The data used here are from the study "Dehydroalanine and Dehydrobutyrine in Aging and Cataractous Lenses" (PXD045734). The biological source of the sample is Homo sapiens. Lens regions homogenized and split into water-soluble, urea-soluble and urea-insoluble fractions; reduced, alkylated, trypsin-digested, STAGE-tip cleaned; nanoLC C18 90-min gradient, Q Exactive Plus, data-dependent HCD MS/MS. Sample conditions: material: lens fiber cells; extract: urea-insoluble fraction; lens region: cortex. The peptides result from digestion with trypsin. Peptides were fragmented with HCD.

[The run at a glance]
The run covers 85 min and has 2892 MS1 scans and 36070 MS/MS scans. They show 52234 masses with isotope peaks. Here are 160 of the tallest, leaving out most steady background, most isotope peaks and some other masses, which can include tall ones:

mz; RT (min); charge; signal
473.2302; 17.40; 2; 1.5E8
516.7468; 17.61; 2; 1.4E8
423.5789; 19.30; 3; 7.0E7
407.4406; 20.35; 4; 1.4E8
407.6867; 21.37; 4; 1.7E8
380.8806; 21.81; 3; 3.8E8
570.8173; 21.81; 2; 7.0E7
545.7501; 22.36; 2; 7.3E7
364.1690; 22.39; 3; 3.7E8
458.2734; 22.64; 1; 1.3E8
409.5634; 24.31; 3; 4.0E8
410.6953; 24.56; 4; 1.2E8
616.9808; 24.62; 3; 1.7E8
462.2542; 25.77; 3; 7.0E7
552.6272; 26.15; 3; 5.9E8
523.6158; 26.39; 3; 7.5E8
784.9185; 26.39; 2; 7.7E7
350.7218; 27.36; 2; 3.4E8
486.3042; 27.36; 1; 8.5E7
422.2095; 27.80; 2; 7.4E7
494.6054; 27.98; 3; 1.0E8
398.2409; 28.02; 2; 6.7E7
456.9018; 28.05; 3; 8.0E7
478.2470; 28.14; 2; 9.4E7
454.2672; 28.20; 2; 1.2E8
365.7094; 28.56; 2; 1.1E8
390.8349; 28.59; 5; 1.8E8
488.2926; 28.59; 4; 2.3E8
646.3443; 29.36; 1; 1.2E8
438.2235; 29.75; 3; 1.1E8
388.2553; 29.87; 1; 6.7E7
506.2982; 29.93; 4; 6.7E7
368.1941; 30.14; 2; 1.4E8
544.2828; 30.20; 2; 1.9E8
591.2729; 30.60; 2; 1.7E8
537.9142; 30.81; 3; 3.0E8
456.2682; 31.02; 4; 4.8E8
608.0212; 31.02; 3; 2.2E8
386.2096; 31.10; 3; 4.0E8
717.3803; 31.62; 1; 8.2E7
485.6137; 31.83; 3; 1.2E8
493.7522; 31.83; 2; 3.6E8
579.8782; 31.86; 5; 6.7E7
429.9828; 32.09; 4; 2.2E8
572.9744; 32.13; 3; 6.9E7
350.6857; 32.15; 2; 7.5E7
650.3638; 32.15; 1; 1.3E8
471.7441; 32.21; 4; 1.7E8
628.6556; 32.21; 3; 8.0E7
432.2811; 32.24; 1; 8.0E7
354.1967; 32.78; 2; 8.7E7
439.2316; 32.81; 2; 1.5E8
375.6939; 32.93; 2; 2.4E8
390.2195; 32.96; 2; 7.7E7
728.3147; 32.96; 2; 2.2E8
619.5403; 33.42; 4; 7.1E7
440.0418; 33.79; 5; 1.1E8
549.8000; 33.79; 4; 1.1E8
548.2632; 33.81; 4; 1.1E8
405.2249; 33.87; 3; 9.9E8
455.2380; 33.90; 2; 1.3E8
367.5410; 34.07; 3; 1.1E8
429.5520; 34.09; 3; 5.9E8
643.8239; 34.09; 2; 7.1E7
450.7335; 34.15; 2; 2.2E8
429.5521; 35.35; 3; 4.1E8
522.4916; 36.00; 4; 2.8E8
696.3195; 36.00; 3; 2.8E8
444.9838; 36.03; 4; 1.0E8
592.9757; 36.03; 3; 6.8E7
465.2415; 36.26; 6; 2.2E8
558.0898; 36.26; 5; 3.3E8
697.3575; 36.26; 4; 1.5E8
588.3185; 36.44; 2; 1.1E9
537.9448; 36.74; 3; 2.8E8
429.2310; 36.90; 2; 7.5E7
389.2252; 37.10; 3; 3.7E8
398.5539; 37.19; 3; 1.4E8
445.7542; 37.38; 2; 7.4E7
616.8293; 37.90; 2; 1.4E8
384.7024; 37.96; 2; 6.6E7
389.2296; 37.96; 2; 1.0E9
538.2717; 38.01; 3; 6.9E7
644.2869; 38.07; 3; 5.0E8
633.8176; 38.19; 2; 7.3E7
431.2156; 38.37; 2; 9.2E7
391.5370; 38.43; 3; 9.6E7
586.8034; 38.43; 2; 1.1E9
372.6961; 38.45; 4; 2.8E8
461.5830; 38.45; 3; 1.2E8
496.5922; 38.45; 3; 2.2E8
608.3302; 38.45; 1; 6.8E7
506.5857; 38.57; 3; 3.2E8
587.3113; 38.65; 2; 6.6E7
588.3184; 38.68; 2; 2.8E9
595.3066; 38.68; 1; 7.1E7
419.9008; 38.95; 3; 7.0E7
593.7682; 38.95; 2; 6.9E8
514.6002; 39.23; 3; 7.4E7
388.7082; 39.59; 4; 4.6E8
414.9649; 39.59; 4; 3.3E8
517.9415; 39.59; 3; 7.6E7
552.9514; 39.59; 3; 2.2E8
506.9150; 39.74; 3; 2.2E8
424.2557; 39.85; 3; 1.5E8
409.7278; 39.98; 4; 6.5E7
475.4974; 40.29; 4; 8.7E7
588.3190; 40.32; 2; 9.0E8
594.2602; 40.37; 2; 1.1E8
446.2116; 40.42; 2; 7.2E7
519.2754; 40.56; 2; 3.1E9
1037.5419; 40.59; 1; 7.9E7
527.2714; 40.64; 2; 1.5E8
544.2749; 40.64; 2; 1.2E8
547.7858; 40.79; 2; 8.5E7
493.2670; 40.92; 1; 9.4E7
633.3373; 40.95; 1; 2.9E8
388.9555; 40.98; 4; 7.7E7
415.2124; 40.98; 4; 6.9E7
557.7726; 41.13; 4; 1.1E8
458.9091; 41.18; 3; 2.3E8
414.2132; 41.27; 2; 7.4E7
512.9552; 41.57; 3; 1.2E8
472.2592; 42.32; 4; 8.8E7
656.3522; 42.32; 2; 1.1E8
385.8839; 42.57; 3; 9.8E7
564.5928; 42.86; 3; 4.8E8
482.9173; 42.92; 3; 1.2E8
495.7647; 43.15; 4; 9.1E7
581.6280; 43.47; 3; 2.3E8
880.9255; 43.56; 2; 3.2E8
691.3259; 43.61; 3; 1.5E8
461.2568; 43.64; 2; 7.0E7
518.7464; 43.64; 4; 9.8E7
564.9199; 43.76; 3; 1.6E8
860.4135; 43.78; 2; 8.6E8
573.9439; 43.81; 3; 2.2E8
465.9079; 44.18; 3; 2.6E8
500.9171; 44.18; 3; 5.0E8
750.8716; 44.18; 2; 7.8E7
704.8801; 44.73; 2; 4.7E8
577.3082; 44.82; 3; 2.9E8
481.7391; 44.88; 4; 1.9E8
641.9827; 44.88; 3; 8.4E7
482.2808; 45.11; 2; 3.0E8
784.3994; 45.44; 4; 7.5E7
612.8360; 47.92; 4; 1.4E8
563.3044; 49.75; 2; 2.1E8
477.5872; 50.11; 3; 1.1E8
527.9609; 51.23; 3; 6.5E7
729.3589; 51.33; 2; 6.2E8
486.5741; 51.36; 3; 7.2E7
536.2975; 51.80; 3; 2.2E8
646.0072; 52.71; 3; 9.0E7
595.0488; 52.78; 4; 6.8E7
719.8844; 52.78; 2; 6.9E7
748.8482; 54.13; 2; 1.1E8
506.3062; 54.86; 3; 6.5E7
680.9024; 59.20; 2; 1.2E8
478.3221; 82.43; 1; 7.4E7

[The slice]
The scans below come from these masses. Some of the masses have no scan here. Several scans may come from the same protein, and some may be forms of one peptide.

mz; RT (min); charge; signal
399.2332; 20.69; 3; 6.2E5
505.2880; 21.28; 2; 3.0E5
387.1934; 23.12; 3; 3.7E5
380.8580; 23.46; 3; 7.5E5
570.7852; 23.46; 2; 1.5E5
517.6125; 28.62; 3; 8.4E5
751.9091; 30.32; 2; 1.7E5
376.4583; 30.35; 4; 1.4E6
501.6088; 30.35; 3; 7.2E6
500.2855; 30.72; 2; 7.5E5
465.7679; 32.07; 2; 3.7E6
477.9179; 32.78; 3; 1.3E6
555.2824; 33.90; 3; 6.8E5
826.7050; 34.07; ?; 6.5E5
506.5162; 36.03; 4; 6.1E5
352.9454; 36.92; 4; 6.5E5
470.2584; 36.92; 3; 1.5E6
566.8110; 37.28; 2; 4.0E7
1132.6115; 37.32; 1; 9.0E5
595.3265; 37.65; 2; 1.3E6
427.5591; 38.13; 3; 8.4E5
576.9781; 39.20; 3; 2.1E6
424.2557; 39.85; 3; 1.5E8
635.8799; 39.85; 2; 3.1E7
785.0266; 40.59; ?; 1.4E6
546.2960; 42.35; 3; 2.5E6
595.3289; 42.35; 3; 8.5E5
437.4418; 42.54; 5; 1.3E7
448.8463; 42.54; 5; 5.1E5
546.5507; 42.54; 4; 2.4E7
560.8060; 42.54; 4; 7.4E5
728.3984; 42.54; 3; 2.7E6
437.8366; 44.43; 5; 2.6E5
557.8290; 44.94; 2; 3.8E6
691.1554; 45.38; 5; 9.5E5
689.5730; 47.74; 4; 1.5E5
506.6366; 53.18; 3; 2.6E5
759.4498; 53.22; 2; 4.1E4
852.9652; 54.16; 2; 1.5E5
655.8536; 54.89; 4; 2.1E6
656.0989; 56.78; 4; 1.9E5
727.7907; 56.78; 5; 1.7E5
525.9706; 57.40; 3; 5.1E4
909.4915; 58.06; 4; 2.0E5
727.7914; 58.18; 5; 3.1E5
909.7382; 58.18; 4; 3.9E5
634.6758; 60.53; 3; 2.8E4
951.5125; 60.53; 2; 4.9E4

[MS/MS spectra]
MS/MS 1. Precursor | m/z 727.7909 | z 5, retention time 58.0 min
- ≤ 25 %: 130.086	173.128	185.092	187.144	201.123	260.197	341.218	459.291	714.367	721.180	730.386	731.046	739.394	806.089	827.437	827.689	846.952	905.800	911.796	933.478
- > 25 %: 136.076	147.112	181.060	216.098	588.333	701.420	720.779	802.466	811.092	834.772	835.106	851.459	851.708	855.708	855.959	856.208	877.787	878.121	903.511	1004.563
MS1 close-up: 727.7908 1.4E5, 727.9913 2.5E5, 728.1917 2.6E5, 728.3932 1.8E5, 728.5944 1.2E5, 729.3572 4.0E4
Peptide: SQLEEGREVLSHLQAQRVELQAQTTTLEQAIK with an M+1 precursor (35%); alternatively SQLEEGREVLSHLQAQRVELQ[+0.9840]AQTTTLEQAIK (15%); alternatively SQLEEGREVLSHLQ[+0.9840]AQRVELQAQTTTLEQAIK (15%); alternatively SQLEEGREVLSHLQAQ[+0.9840]RVELQAQTTTLEQAIK (10%)
Interpreted peaks (first sequence):
  147.112 y1
  260.197 y2
  459.291 y4
  588.333 y5
  701.420 y6
  802.466 y7
  903.511 y8
  1004.563 y9
  216.098 b2
  811.092 b21^3
  834.772 b22^3
  130.086 y1-NH3
  835.106 b22^3 13C

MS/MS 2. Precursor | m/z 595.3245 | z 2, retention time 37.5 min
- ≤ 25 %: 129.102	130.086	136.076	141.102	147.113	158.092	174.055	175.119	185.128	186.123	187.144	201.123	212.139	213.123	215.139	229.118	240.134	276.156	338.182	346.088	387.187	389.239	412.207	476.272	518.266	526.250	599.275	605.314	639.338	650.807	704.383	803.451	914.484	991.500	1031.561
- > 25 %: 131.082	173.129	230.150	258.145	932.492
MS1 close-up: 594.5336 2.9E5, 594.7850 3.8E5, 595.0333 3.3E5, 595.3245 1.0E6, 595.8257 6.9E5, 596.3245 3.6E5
Peptide: [+57.0215]-TVEVVESIEK (80%)
Interpreted peaks:
  147.113 y1
  276.156 y2
  389.239 y3
  476.272 y4
  605.314 y5
  704.383 y6
  803.451 y7
  932.492 y8
  1031.561 y9
  258.145 b2
  387.187 b3
  914.484 b8
  129.102 y1-H2O
  130.086 y1-NH3
  240.134 b2-H2O
  131.082 a1
  230.150 a2
  173.129 int(SI-CO)
  201.123 int(SI)
  229.118 int(VE)

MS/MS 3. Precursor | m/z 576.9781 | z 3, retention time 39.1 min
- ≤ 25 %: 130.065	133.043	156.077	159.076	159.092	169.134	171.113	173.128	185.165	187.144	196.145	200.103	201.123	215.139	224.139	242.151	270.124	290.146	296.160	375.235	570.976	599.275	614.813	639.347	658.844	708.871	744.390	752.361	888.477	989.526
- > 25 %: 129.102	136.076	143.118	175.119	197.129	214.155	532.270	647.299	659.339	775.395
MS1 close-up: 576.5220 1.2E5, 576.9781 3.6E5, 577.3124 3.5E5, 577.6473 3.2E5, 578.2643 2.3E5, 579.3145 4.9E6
Peptide: QLAVAQ[+0.9840]QTLKN[+0.9840]ELDR (55%); alternatively QLAVAQQ[+0.9840]TLKN[+0.9840]ELDR (40%)
Interpreted peaks (first sequence):
  175.119 y1
  290.146 y2
  532.270 y4
  647.299 y5
  775.395 y6
  888.477 y7
  989.526 y8
  659.339 y11^2
  708.871 y12^2
  744.390 y13^2
  242.151 b2
  614.813 y10-H2O^2
  224.139 b2-H2O
  296.160 b3-NH3
  214.155 a2
  570.976 precursor-H2O^3
  143.118 int(AV-CO)
  171.113 int(AV)
  187.144 int(TL-CO)
  197.129 int(TL-H2O)
  215.139 int(TL)

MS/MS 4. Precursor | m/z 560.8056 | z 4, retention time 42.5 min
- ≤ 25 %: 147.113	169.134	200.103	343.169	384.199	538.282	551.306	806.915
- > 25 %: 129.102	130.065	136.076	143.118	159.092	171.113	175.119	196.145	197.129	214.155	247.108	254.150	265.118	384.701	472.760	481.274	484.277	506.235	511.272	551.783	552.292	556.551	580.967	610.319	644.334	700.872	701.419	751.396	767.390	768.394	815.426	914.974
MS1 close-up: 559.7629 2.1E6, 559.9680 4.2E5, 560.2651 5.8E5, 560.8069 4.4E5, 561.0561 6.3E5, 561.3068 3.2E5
Peptide: QLAVAQQTLK[+57.0215]NELDRYHR (30%); alternatively QLAVAQQTLKNELDRYH[+57.0215]R (5%)
Interpreted peaks (first sequence):
  175.119 y1
  644.334 y9^2
  700.872 y10^2
  751.396 y11^2
  815.426 y12^2
  914.974 y14^2
  610.319 y14^3
  806.915 y12-NH3^2
  214.155 a2
  556.551 precursor-NH3^4
  136.076 Y immonium

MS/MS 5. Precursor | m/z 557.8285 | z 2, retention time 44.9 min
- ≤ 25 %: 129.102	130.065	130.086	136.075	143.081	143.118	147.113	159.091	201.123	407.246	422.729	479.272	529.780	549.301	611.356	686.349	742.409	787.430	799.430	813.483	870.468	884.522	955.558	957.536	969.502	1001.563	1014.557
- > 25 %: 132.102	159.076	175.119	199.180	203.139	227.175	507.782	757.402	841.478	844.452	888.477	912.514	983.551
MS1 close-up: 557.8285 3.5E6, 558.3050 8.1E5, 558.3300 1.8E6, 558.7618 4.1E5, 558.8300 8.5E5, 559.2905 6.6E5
Peptide: LLTEREVAAL (99%)
Interpreted peaks:
  132.102 y1
  203.139 y2
  787.430 y7
  888.477 y8
  1001.563 y9
  227.175 b2
  742.409 b6
  841.478 b7
  912.514 b8
  983.551 b9
  870.468 y8-H2O
  199.180 a2
  813.483 a7
  884.522 a8
  955.558 a9
  143.081 int(AA)

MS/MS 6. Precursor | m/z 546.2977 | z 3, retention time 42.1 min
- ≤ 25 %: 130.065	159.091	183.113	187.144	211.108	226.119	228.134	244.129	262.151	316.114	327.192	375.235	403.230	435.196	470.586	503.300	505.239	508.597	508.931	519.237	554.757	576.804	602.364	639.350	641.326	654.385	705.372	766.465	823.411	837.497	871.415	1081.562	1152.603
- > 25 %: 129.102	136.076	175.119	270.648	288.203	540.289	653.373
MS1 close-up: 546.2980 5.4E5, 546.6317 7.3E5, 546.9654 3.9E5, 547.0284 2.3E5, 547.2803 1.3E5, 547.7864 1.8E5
Peptide: LNKEADEALLHN[+0.9840]LR (99%)
Interpreted peaks:
  175.119 y1
  288.203 y2
  403.230 y3
  540.289 y4
  270.648 y4^2
  653.373 y5
  327.192 y5^2
  766.465 y6
  837.497 y7
  1081.562 y9
  1152.603 y10
  576.804 y10^2
  641.326 y11^2
  705.372 y12^2
  470.586 y12^3
  508.597 y13^3
  228.134 b2
  871.415 b8
  211.108 b2-NH3
  316.114 int(EAD)
  508.931 y13^3 13C

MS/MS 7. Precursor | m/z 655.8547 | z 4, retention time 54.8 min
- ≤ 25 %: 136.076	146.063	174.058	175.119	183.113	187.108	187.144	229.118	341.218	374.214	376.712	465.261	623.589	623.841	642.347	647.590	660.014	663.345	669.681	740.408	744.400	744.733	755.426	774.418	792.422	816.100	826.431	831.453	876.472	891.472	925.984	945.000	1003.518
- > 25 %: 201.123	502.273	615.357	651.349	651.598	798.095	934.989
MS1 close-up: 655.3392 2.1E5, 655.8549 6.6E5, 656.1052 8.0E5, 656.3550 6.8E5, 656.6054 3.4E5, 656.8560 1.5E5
Peptide: EVAALRSQ[+0.9840]LEEGREVLSHLQAQR (75%)
Interpreted peaks:
  175.119 y1
  374.214 y3
  502.273 y4
  615.357 y5
  376.712 y6^2
  465.261 y12^3
  826.431 y14^2
  774.418 y20^3
  798.095 y21^3
  623.589 y22^4
  229.118 b2
  891.472 b16^2
  934.989 b17^2
  1003.518 b18^2
  816.100 b22^3
  925.984 b17-H2O^2
  201.123 a2
  651.349 precursor-H2O^4
  651.598 precursor-NH3^4
  623.841 y22^4 13C

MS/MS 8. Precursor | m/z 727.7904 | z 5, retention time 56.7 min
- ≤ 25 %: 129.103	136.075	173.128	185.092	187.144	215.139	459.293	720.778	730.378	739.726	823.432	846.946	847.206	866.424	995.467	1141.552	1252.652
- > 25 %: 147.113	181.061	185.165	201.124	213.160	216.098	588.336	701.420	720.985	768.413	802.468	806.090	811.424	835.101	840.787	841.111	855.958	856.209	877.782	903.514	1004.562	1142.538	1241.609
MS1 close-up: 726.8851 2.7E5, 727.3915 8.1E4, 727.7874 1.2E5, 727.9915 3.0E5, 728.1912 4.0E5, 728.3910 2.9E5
Peptide: SQLEEGREVLSHLQAQRVELQAQTTTLEQAIK with an M+1 precursor (30%); alternatively SQLEEGREVLSHLQ[+0.9840]AQRVELQAQTTTLEQAIK (15%); alternatively SQLEEGREVLSHLQAQRVELQ[+0.9840]AQTTTLEQAIK (15%); alternatively SQLEEGREVLSHLQAQ[+0.9840]RVELQAQTTTLEQAIK (10%)
Interpreted peaks (first sequence):
  147.113 y1
  459.293 y4
  588.336 y5
  701.420 y6
  802.468 y7
  903.514 y8
  1004.562 y9
  216.098 b2
  768.413 b20^3
  129.103 y1-H2O

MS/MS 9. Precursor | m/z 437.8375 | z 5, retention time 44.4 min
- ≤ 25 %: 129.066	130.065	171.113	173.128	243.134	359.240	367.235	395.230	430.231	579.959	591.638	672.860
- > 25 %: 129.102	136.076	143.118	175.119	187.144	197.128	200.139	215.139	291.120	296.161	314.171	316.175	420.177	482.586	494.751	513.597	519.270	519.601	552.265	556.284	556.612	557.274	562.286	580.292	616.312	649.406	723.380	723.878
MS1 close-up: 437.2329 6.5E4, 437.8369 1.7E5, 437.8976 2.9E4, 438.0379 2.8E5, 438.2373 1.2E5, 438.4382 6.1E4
Peptide: Q[+0.9840]LAVAQQTLKN[+0.9840]ELDRYHR (75%); alternatively QLAVAQQTLKN[+0.9840]ELDRYHR with an M+1 precursor (20%)
Interpreted peaks (first sequence):
  175.119 y1
  316.175 y4^2
  430.231 y6^2
  494.751 y7^2
  552.265 y8^2
  616.312 y9^2
  672.860 y10^2
  723.380 y11^2
  482.586 y11^3
  591.638 y14^3
  243.134 b2
  314.171 b3
  296.161 b3-H2O
  395.230 b4-H2O
  215.139 a2
  136.076 Y immonium
  723.878 y11^2 13C

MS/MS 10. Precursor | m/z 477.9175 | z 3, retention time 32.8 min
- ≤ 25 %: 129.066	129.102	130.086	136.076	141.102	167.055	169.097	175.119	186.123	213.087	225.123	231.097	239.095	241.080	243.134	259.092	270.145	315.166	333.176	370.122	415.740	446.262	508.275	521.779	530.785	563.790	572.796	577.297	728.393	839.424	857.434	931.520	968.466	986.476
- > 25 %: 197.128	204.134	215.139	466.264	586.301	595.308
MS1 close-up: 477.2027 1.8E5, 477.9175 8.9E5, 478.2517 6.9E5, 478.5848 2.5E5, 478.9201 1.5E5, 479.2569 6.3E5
Peptide: EIEETERVLE[+57.0215]K (40%); alternatively EIEETERVLEK[+57.0215] (35%)
Interpreted peaks (first sequence):
  333.176 y2
  446.262 y3
  415.740 y6^2
  931.520 y7
  466.264 y7^2
  530.785 y8^2
  595.308 y9^2
  243.134 b2
  986.476 b8
  129.102 y1-H2O
  130.086 y1-NH3
  315.166 y2-H2O
  521.779 y8-H2O^2
  586.301 y9-H2O^2
  225.123 b2-H2O
  968.466 b8-H2O
  215.139 a2
  213.087 int(ET-H2O)
  231.097 int(ET)
  241.080 int(EE-H2O)
  259.092 int(EE)

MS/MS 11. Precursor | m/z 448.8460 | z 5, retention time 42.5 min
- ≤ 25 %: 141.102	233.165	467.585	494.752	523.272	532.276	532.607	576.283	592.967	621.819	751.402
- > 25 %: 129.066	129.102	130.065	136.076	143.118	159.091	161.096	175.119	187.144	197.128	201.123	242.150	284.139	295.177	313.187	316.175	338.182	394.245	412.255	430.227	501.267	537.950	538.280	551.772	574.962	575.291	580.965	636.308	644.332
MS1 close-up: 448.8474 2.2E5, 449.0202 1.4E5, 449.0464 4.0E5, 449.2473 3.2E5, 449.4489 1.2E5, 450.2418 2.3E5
Peptide: QLAVAQQTLK[+57.0215]NELDRYHR (90%)
Interpreted peaks:
  175.119 y1
  316.175 y4^2
  430.227 y6^2
  494.752 y7^2
  551.772 y8^2
  644.332 y9^2
  467.585 y10^3
  751.402 y11^2
  501.267 y11^3
  242.150 b2
  313.187 b3
  412.255 b4
  295.177 b3-H2O
  394.245 b4-H2O
  136.076 Y immonium

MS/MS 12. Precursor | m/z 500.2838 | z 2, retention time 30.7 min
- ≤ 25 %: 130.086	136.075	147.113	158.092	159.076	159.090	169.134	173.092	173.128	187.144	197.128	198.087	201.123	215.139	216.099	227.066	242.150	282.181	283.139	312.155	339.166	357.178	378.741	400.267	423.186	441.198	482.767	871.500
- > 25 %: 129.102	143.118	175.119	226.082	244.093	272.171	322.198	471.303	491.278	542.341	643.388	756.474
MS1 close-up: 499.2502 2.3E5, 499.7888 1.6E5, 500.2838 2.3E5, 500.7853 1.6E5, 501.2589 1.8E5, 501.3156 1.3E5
Peptide: QDITAAKPR (99%)
Interpreted peaks:
  175.119 y1
  272.171 y2
  400.267 y3
  471.303 y4
  542.341 y5
  643.388 y6
  322.198 y6^2
  756.474 y7
  378.741 y7^2
  871.500 y8
  244.093 b2
  357.178 b3
  158.092 y1-NH3
  226.082 b2-H2O
  227.066 b2-NH3
  339.166 b3-H2O
  441.198 b4-NH3
  216.099 a2
  491.278 precursor-H2O^2
  173.092 int(TA)
  187.144 int(IT-CO)
  197.128 int(IT-H2O)
  215.139 int(IT)

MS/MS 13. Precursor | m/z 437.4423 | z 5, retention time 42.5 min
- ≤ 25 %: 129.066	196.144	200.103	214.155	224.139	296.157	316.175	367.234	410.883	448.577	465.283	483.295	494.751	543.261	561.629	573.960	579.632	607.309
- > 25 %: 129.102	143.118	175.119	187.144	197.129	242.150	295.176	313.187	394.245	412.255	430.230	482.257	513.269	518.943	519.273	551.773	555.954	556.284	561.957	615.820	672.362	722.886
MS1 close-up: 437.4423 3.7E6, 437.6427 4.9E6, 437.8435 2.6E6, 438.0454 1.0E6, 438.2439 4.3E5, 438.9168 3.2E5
Relative to scan 11, the neutral mass is about 57.02 Da lighter. Recurring here: that scan's b2, b3, b4, y1, y4^2, y6^2, y7^2 and y8^2. Shifted by that mass, divided by the ion's charge: scan 11's y9^2 to 615.820, y10^3 to 448.577, y11^2 to 722.886, y11^3 to 482.257.
Peptide: QLAVAQQTLKNELDRYHR (99%)
Interpreted peaks:
  175.119 y1
  316.175 y4^2
  430.230 y6^2
  494.751 y7^2
  551.773 y8^2
  615.820 y9^2
  410.883 y9^3
  672.362 y10^2
  448.577 y10^3
  722.886 y11^2
  482.257 y11^3
  242.150 b2
  313.187 b3
  412.255 b4
  483.295 b5
  543.261 y8-NH3^2
  607.309 y9-NH3^2
  224.139 b2-H2O
  295.176 b3-H2O
  296.157 b3-NH3
  394.245 b4-H2O
  465.283 b5-H2O
  214.155 a2
  200.103 int(AQ)

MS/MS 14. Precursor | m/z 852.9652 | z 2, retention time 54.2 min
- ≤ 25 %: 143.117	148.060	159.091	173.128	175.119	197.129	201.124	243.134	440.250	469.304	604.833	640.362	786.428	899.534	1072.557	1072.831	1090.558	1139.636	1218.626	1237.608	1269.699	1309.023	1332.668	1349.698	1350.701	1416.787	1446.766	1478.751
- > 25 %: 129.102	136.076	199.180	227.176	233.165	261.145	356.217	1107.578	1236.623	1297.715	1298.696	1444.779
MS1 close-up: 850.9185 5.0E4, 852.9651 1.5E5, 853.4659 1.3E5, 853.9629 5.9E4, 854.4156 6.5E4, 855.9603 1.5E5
Peptide: IIEIEGNRLTSAFIE (99%)
Interpreted peaks:
  148.060 y1
  261.145 y2
  1107.578 y10
  1236.623 y11
  1349.698 y12
  1478.751 y13
  227.176 b2
  356.217 b3
  469.304 b4
  1139.636 b10
  1297.715 b12
  1444.779 b13
  243.134 y2-H2O
  1090.558 y10-NH3
  1332.668 y12-NH3
  604.833 b11-H2O^2
  199.180 a2
  1416.787 a13

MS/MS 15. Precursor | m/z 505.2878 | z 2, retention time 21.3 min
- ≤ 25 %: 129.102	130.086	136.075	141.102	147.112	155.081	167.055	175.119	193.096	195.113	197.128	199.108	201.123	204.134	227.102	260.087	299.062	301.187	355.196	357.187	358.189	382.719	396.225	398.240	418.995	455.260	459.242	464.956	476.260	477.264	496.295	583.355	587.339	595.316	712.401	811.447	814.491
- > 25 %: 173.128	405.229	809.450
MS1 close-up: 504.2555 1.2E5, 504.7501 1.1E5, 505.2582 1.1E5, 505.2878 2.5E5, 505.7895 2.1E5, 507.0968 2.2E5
Peptide: not identified

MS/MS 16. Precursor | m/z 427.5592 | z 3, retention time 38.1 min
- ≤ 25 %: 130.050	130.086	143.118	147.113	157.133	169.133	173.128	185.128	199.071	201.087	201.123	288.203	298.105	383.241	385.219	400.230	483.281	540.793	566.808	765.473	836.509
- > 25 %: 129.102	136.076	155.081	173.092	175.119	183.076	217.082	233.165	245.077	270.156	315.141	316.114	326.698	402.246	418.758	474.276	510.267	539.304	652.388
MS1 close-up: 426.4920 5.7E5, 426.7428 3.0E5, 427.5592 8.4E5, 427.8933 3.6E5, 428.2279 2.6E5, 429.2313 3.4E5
Peptide: EADEALLHNLR (99%)
Interpreted peaks:
  175.119 y1
  288.203 y2
  402.246 y3
  539.304 y4
  270.156 y4^2
  652.388 y5
  326.698 y5^2
  765.473 y6
  383.241 y6^2
  836.509 y7
  418.758 y7^2
  483.281 y8^2
  540.793 y9^2
  201.087 b2
  316.114 b3
  385.219 y3-NH3
  474.276 y8-H2O^2
  183.076 b2-H2O
  298.105 b3-H2O
  173.092 a2
  157.133 int(AL-CO)
  185.128 int(AL)
  217.082 int(DE-CO)
  245.077 int(DE)

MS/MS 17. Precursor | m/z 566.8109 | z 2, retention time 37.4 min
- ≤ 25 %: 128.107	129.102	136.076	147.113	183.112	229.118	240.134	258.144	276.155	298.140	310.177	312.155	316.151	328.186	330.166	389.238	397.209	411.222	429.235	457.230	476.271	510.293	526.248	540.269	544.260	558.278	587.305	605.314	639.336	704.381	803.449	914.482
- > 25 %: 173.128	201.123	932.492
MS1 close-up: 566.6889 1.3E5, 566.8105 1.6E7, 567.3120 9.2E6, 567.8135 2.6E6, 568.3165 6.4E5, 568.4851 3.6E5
Peptide: TVEVVESIEK (99%)
Interpreted peaks:
  147.113 y1
  276.155 y2
  389.238 y3
  476.271 y4
  605.314 y5
  704.381 y6
  803.449 y7
  932.492 y8
  201.123 b2
  330.166 b3
  429.235 b4
  129.102 y1-H2O
  258.144 y2-H2O
  587.305 y5-H2O
  914.482 y8-H2O
  183.112 b2-H2O
  312.155 b3-H2O
  411.222 b4-H2O
  510.293 b5-H2O
  639.336 b6-H2O
  173.128 a2
  229.118 int(VE)
  298.140 int(VES-H2O)
  310.177 int(VEV-H2O)
  316.151 int(VES)
  328.186 int(VEV)
  457.230 int(EVVE)

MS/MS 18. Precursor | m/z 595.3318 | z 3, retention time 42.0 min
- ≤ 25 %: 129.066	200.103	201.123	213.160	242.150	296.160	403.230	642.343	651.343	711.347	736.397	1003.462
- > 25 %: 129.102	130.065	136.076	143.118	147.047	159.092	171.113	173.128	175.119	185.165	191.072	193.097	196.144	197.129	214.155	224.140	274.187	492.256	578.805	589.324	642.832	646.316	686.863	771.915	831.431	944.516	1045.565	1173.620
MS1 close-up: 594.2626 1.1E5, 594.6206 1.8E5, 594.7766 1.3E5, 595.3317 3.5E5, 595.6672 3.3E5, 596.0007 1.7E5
Peptide: QLAVAQQTLK[+57.0215]NELDR (90%)
Interpreted peaks:
  175.119 y1
  403.230 y3
  646.316 y5
  831.431 y6
  944.516 y7
  1045.565 y8
  1173.620 y9
  651.343 y10^2
  686.863 y11^2
  736.397 y12^2
  771.915 y13^2
  242.150 b2
  578.805 y9-NH3^2
  642.343 y10-H2O^2
  642.832 y10-NH3^2
  224.140 b2-H2O
  296.160 b3-NH3
  214.155 a2
  589.324 precursor-H2O^3
  143.118 int(AV-CO)
  171.113 int(AV)
  200.103 int(AQ)

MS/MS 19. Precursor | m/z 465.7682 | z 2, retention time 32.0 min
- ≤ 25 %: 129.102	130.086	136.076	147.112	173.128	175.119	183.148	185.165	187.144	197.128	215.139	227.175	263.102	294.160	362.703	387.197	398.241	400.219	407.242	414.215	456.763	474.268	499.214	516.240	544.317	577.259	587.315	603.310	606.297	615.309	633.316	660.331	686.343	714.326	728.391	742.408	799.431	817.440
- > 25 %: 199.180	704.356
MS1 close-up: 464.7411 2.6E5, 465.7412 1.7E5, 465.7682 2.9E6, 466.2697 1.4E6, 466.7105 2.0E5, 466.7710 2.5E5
Relative to scan 5, the neutral mass is about 184.12 Da lighter. Shared peaks include that scan's b2 and b6. Moved by the same mass: scan 5's y7 to 603.310 (y5 here), y8 to 704.356 (y6 here), y9 to 817.440 (y7 here).
Peptide: LLTEREVA (99%)
Interpreted peaks:
  474.268 y4
  603.310 y5
  704.356 y6
  817.440 y7
  227.175 b2
  742.408 b6
  686.343 y6-H2O
  799.431 y7-H2O
  400.219 y7-H2O^2
  362.703 b6-H2O^2
  199.180 a2
  456.763 precursor-H2O^2
  187.144 int(LT-CO)
  197.128 int(LT-H2O)
  215.139 int(LT)
  387.197 int(TER)
  516.240 int(TERE)

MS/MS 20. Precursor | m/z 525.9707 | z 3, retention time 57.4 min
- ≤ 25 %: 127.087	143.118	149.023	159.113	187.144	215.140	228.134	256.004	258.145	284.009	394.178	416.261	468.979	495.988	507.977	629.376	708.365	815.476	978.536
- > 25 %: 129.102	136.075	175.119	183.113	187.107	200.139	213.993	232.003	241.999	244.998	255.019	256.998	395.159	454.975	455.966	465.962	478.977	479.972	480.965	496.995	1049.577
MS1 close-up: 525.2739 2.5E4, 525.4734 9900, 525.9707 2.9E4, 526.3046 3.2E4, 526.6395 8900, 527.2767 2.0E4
Peptide: NLLSVAYK[+58.0055]NVIGAR (75%)
Interpreted peaks:
  175.119 y1
  416.261 y4
  629.376 y6
  815.476 y7
  978.536 y8
  1049.577 y9
  228.134 b2
  200.139 a2
  258.145 int(SVA)
  136.075 Y immonium

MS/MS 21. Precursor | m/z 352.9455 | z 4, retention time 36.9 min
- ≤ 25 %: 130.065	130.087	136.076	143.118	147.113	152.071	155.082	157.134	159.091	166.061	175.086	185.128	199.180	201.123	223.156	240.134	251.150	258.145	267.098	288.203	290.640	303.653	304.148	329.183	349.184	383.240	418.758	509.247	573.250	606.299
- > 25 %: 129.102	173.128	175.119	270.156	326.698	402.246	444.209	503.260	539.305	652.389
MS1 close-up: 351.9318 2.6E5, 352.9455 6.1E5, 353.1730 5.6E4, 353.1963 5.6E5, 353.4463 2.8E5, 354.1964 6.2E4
Compared with scan 16, this peptide measures about 128.10 Da heavier. The peaks in common include that scan's y2, y3, y4, y4^2, y5, y5^2, y6^2 and y7^2. Shifted by that mass: that scan's b2 to 329.183 (b3 here), b3 to 444.209 (b4 here).
Peptide: KEADEALLHNLR (99%)
Interpreted peaks:
  175.119 y1
  288.203 y2
  402.246 y3
  539.305 y4
  270.156 y4^2
  652.389 y5
  326.698 y5^2
  383.240 y6^2
  418.758 y7^2
  258.145 b2
  329.183 b3
  444.209 b4
  573.250 b5
  240.134 b2-H2O
  157.134 int(AL-CO)
  185.128 int(AL)
  223.156 int(LH-CO)
  251.150 int(LH)

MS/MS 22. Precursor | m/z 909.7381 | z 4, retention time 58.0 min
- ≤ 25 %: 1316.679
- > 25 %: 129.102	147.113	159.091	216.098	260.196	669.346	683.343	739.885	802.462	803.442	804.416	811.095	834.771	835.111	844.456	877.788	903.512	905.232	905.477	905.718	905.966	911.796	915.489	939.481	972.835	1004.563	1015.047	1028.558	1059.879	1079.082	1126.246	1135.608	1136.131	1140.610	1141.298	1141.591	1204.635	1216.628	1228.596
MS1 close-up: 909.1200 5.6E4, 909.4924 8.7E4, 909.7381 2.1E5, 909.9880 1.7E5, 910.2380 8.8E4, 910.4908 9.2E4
Peptide: SQLEEGREVLSHLQAQRVELQAQ[+0.9840]TTTLEQAIK with an M+1 precursor (40%); alternatively SQLEEGREVLSHLQ[+0.9840]AQRVELQAQTTTLEQAIK with an M+1 precursor (35%); alternatively SQLEEGREVLSHLQ[+0.9840]AQRVELQAQ[+0.9840]TTTLEQAIK (10%)
Interpreted peaks (first sequence):
  147.113 y1
  260.196 y2
  802.462 y7
  903.512 y8
  1004.563 y9
  1204.635 y11
  915.489 y16^2
  1015.047 y18^2
  1079.082 y19^2
  1135.608 y20^2
  1059.879 y28^3
  1140.610 y30^3
  216.098 b2
  1141.591 b10
  1228.596 b11
  683.343 b12^2
  739.885 b13^2
  811.095 b21^3
  834.771 b22^3
  877.788 b23^3
  129.102 y1-H2O
  905.232 precursor-NH3^4
  835.111 b22^3 13C
  905.477 precursor-NH3^4 13C

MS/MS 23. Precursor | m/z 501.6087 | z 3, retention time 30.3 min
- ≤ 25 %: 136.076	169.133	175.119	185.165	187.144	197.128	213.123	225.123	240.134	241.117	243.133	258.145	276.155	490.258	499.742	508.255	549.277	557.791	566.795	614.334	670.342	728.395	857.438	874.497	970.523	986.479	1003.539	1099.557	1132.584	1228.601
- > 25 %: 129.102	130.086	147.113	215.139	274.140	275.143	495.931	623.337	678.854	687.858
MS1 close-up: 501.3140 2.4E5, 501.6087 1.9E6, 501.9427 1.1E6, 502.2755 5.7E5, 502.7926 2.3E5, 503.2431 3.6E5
Peptide: KEIEETERVLEK (99%)
Interpreted peaks:
  147.113 y1
  276.155 y2
  874.497 y7
  1003.539 y8
  1132.584 y9
  566.795 y9^2
  623.337 y10^2
  687.858 y11^2
  258.145 b2
  508.255 b8^2
  557.791 b9^2
  614.334 b10^2
  678.854 b11^2
  129.102 y1-H2O
  130.086 y1-NH3
  240.134 b2-H2O
  241.117 b2-NH3
  499.742 b8-NH3^2
  549.277 b9-NH3^2
  670.342 b11-NH3^2
  495.931 precursor-NH3^3
  215.139 int(EI-CO)
  225.123 int(EI-H2O)
  243.133 int(EI)

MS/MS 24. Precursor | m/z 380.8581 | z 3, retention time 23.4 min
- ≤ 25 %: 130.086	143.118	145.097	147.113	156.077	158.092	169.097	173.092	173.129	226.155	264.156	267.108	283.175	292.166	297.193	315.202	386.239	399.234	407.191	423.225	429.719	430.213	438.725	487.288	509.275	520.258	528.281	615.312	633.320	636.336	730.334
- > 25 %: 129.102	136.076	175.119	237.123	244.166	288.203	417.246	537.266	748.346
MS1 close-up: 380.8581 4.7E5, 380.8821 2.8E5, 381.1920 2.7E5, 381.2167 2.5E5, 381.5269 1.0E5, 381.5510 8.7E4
Peptide: TYKN[+0.9840]SEELR (99%)
Interpreted peaks:
  175.119 y1
  288.203 y2
  417.246 y3
  633.320 y5
  748.346 y6
  438.725 y7^2
  520.258 y8^2
  158.092 y1-NH3
  399.234 y3-H2O
  528.281 y4-H2O
  615.312 y5-H2O
  730.334 y6-H2O
  429.719 y7-H2O^2
  430.213 y7-NH3^2
  237.123 a2
  292.166 int(YK)
  407.191 int(YKN[+0.9840])
  136.076 Y immonium

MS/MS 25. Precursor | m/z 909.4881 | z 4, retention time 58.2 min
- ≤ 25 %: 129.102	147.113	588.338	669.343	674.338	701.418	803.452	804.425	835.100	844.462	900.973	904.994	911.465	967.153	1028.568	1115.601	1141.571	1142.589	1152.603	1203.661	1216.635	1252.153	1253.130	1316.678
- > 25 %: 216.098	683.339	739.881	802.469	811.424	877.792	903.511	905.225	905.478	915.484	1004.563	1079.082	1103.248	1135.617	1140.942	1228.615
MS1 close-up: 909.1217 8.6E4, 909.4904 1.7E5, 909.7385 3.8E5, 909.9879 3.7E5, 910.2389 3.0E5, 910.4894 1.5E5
Peptide: SQLEEGREVLSHLQAQ[+0.9840]RVELQAQTTTLEQAIK (20%); alternatively SQLEEGREVLSHLQ[+0.9840]AQRVELQAQTTTLEQAIK (20%)
Interpreted peaks (first sequence):
  147.113 y1
  588.338 y5
  701.418 y6
  802.469 y7
  903.511 y8
  1004.563 y9
  1203.661 y11
  1079.082 y19^2
  1135.617 y20^2
  216.098 b2
  1141.571 b10
  1228.615 b11
  683.339 b12^2
  739.881 b13^2
  1152.603 b20^2
  1216.635 b21^2
  811.424 b21^3
  1252.153 b22^2
  835.100 b22^3
  877.792 b23^3
  911.465 b24^3
  129.102 y1-H2O
  1115.601 y10-NH3
  674.338 b12-H2O^2
  904.994 precursor-H2O^4
  905.225 precursor-NH3^4
  905.478 precursor-NH3^4 13C

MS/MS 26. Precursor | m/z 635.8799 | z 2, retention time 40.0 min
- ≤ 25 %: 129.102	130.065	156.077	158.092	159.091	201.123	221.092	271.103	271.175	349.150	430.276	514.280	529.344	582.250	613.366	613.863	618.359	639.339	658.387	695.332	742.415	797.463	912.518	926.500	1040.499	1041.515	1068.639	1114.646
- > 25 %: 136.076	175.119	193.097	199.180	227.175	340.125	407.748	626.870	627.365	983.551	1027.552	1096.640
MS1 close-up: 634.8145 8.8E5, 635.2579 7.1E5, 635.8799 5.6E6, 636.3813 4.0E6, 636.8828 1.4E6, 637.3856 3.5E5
Relative to scan 5, this peptide measures about 156.10 Da heavier. The peaks in common include scan 5's b2, b6, b8 and b9.
Peptide: LLTEREVAALR (99%)
Interpreted peaks:
  175.119 y1
  430.276 y4
  529.344 y5
  658.387 y6
  407.748 y7^2
  227.175 b2
  613.366 b5
  742.415 b6
  912.518 b8
  983.551 b9
  1096.640 b10
  158.092 y1-NH3
  271.175 y2-NH3
  797.463 y7-NH3
  926.500 y8-NH3
  1027.552 y9-NH3
  514.280 y9-NH3^2
  199.180 a2
  1068.639 a10
  626.870 precursor-H2O^2
  627.365 precursor-NH3^2

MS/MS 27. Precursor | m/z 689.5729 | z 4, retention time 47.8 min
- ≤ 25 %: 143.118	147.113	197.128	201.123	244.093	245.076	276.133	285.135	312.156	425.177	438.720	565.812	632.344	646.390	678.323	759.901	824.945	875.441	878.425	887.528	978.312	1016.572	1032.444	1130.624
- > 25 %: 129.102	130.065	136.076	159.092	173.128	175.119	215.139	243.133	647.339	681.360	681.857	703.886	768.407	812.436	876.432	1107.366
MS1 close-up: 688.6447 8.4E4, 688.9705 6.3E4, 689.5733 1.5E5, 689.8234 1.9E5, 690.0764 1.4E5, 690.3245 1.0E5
Peptide: SAHEC[+57.0215]YDDEIQ[+0.9840]LYNEQIETLRK (98%)
Interpreted peaks:
  147.113 y1
  646.390 y5
  887.528 y7
  1016.572 y8
  1130.624 y9
  565.812 y9^2
  647.339 y10^2
  703.886 y11^2
  768.407 y12^2
  824.945 y13^2
  425.177 b4
  978.312 b8
  1107.366 b9
  129.102 y1-H2O
  759.901 y12-NH3^2
  197.128 int(TL-H2O)
  215.139 int(TL)
  243.133 int(EI)
  244.093 int(NE)
  245.076 int(DE)
  136.076 Y immonium

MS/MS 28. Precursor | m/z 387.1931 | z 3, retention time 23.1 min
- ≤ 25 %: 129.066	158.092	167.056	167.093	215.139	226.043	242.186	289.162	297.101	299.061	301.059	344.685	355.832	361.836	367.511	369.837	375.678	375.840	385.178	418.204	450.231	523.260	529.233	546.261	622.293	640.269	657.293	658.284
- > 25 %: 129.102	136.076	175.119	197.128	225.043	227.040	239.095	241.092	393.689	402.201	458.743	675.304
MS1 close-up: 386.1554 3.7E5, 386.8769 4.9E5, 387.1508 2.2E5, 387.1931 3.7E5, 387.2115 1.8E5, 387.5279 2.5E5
Peptide: NELDRYH[+57.0215]R (70%)
Interpreted peaks:
  175.119 y1
  344.685 y4^2
  402.201 y5^2
  458.743 y6^2
  523.260 y7^2
  158.092 y1-NH3
  393.689 y5-NH3^2
  450.231 y6-NH3^2
  136.076 Y immonium

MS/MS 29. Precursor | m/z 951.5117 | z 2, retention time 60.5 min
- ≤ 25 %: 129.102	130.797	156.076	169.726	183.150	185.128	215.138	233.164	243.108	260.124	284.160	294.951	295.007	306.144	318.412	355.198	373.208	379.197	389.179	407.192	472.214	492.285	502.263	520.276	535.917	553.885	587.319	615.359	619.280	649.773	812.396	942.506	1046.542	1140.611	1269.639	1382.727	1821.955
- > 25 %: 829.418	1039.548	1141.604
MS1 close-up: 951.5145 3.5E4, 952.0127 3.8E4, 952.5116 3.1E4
Peptide: LTSAFIETPIPLFTQSH (99%)
Interpreted peaks:
  156.076 y1
  243.108 y2
  472.214 y4
  619.280 y5
  829.418 y7
  942.506 y8
  1039.548 y9
  1140.611 y10
  1269.639 y11
  1382.727 y12
  215.138 b2
  373.208 b4
  520.276 b5
  812.396 y7-NH3
  284.160 b3-H2O
  355.198 b4-H2O
  502.263 b5-H2O
  260.124 int(TSA)
  306.144 int(SAF)
  407.192 int(TSAF)
  587.319 int(PLFTQ)

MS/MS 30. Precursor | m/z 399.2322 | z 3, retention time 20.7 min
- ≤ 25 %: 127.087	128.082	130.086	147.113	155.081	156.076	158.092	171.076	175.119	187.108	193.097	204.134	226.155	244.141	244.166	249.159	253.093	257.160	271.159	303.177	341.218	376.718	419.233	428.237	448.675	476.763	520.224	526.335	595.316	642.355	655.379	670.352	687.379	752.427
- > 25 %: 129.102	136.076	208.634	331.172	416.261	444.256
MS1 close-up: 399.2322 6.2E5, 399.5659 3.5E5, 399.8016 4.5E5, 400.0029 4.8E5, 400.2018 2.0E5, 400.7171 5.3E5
Peptide: SRSLPEKGPPK (99%)
Interpreted peaks:
  147.113 y1
  244.166 y2
  341.218 y3
  526.335 y5
  655.379 y6
  752.427 y7
  376.718 y7^2
  244.141 b2
  331.172 b3
  444.256 b4
  271.159 b5^2
  670.352 b6
  428.237 b8^2
  476.763 b9^2
  129.102 y1-H2O
  130.086 y1-NH3
  226.155 y2-H2O
  419.233 b8-H2O^2
  303.177 a3
  416.261 a4
  642.355 a6

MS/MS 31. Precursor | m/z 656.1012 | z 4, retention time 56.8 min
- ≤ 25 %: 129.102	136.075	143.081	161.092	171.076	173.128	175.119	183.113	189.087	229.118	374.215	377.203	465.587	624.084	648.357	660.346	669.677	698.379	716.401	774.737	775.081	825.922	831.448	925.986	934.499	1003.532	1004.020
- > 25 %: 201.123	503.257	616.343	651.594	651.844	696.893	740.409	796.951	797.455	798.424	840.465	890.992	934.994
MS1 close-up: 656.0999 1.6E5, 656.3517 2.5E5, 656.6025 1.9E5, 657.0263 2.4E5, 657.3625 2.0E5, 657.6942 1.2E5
Peptide: EVAALRSQLEEGREVLSHLQ[+0.9840]AQR with an M+1 precursor (60%); alternatively EVAALRSQ[+0.9840]LEEGREVLSHLQ[+0.9840]AQR (20%)
Interpreted peaks (first sequence):
  175.119 y1
  374.215 y3
  503.257 y4
  616.343 y5
  377.203 y6^2
  465.587 y12^3
  229.118 b2
  934.499 b17^2
  825.922 b15-NH3^2
  925.986 b17-NH3^2
  201.123 a2
  651.594 precursor-NH3^4
  651.844 precursor-NH3^4 13C
  934.994 b17^2 13C

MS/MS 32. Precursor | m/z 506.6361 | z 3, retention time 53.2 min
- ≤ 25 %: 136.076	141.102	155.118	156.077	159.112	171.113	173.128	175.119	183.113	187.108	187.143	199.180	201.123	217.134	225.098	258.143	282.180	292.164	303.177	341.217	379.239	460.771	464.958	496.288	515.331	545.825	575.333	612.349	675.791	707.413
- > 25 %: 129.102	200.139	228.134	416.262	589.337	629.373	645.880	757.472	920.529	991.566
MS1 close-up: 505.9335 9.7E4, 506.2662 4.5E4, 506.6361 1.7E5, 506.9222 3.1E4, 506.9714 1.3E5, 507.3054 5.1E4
Peptide: NLLSVAYKNVIGAR (99%)
Interpreted peaks:
  175.119 y1
  303.177 y3
  416.262 y4
  515.331 y5
  629.373 y6
  757.472 y7
  379.239 y7^2
  920.529 y8
  460.771 y8^2
  991.566 y9
  496.288 y9^2
  545.825 y10^2
  589.337 y11^2
  645.880 y12^2
  228.134 b2
  341.217 b3
  612.349 y6-NH3
  200.139 a2
  159.112 int(SV-CO)
  171.113 int(VA)
  173.128 int(LS-CO)
  183.113 int(LS-H2O)
  187.108 int(SV)
  201.123 int(LS)
  258.143 int(SVA)
  292.164 int(YK)
  136.076 Y immonium

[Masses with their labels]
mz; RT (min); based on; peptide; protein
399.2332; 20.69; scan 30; SRSLPEKGPPK; BFSP1
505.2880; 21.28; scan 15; unassigned; -
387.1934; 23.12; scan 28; NELDRYH[+57.0215]R (uncertain); BFSP1, if the peptide is right
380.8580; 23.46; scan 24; TYKN[+0.9840]SEELR; PSMF1
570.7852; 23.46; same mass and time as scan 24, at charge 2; TYKN[+0.9840]SEELR; PSMF1
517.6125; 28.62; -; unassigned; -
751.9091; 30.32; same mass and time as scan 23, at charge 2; KEIEETERVLEK; BFSP1
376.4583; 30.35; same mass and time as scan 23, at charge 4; KEIEETERVLEK; BFSP1
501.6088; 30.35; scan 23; KEIEETERVLEK; BFSP1
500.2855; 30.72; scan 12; QDITAAKPR; BFSP1
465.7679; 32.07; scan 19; LLTEREVA; BFSP1
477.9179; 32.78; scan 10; EIEETERVLE[+57.0215]K (only a guess); BFSP1, if the peptide is right
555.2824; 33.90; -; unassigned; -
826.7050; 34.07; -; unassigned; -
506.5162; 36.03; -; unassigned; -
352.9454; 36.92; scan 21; KEADEALLHNLR; BFSP1
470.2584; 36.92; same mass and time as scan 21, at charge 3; KEADEALLHNLR; BFSP1
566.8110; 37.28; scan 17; TVEVVESIEK; BFSP1
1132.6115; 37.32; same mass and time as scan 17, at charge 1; TVEVVESIEK; BFSP1
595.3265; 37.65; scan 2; [+57.0215]-TVEVVESIEK (uncertain); BFSP1, if the peptide is right
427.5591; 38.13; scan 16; EADEALLHNLR; BFSP1
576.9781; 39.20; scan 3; QLAVAQ[+0.9840]QTLKN[+0.9840]ELDR (site uncertain); BFSP1
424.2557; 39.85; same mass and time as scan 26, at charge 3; LLTEREVAALR; BFSP1
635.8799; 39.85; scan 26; LLTEREVAALR; BFSP1
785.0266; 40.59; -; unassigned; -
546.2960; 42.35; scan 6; LNKEADEALLHN[+0.9840]LR; BFSP1
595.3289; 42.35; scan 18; QLAVAQQTLK[+57.0215]NELDR; BFSP1
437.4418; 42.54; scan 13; QLAVAQQTLKNELDRYHR; BFSP1
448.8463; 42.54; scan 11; QLAVAQQTLK[+57.0215]NELDRYHR; BFSP1
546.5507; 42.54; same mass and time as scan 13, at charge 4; QLAVAQQTLKNELDRYHR; BFSP1
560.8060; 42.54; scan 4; QLAVAQQTLK[+57.0215]NELDRYHR (only a guess); BFSP1, if the peptide is right
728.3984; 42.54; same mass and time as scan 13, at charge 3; QLAVAQQTLKNELDRYHR; BFSP1
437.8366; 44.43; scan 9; Q[+0.9840]LAVAQQTLKN[+0.9840]ELDRYHR (uncertain); BFSP1
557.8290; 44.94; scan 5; LLTEREVAAL; BFSP1
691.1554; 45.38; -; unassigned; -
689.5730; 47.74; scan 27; SAHEC[+57.0215]YDDEIQ[+0.9840]LYNEQIETLRK; BFSP1
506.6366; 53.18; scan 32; NLLSVAYKNVIGAR; YWHAE
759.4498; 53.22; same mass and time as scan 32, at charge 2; NLLSVAYKNVIGAR; YWHAE
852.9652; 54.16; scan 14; IIEIEGNRLTSAFIE; BFSP1
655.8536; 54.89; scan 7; EVAALRSQ[+0.9840]LEEGREVLSHLQAQR (uncertain); BFSP1, if the peptide is right
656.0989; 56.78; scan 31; EVAALRSQLEEGREVLSHLQ[+0.9840]AQR with an M+1 precursor (uncertain); BFSP1, if the peptide is right
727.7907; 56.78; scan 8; SQLEEGREVLSHLQAQRVELQAQTTTLEQAIK with an M+1 precursor (only a guess); BFSP1, if the peptide is right
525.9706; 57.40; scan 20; NLLSVAYK[+58.0055]NVIGAR (uncertain); YWHAE, if the peptide is right
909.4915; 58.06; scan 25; SQLEEGREVLSHLQAQ[+0.9840]RVELQAQTTTLEQAIK (only a guess); BFSP1, if the peptide is right
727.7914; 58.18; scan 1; SQLEEGREVLSHLQAQRVELQAQTTTLEQAIK with an M+1 precursor (only a guess); BFSP1, if the peptide is right
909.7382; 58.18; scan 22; SQLEEGREVLSHLQAQRVELQAQ[+0.9840]TTTLEQAIK with an M+1 precursor (uncertain); BFSP1
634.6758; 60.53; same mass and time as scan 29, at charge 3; LTSAFIETPIPLFTQSH; BFSP1
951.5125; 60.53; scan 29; LTSAFIETPIPLFTQSH; BFSP1

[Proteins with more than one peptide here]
- Scans 3, 5, 6, 9, 11, 12, 13, 14, 16, 17, 18, 19, 21, 22, 23, 26, 27, 29 and 30: 16 peptides of Filensin (BFSP1, Q12934). These scans cover residues 144-157, 212-287, 294-336, 354-362, 605-615 and 621-630 of its 665 residues. Scans 1, 2, 4, 7, 8, 10, 25, 28 and 31 may belong here too.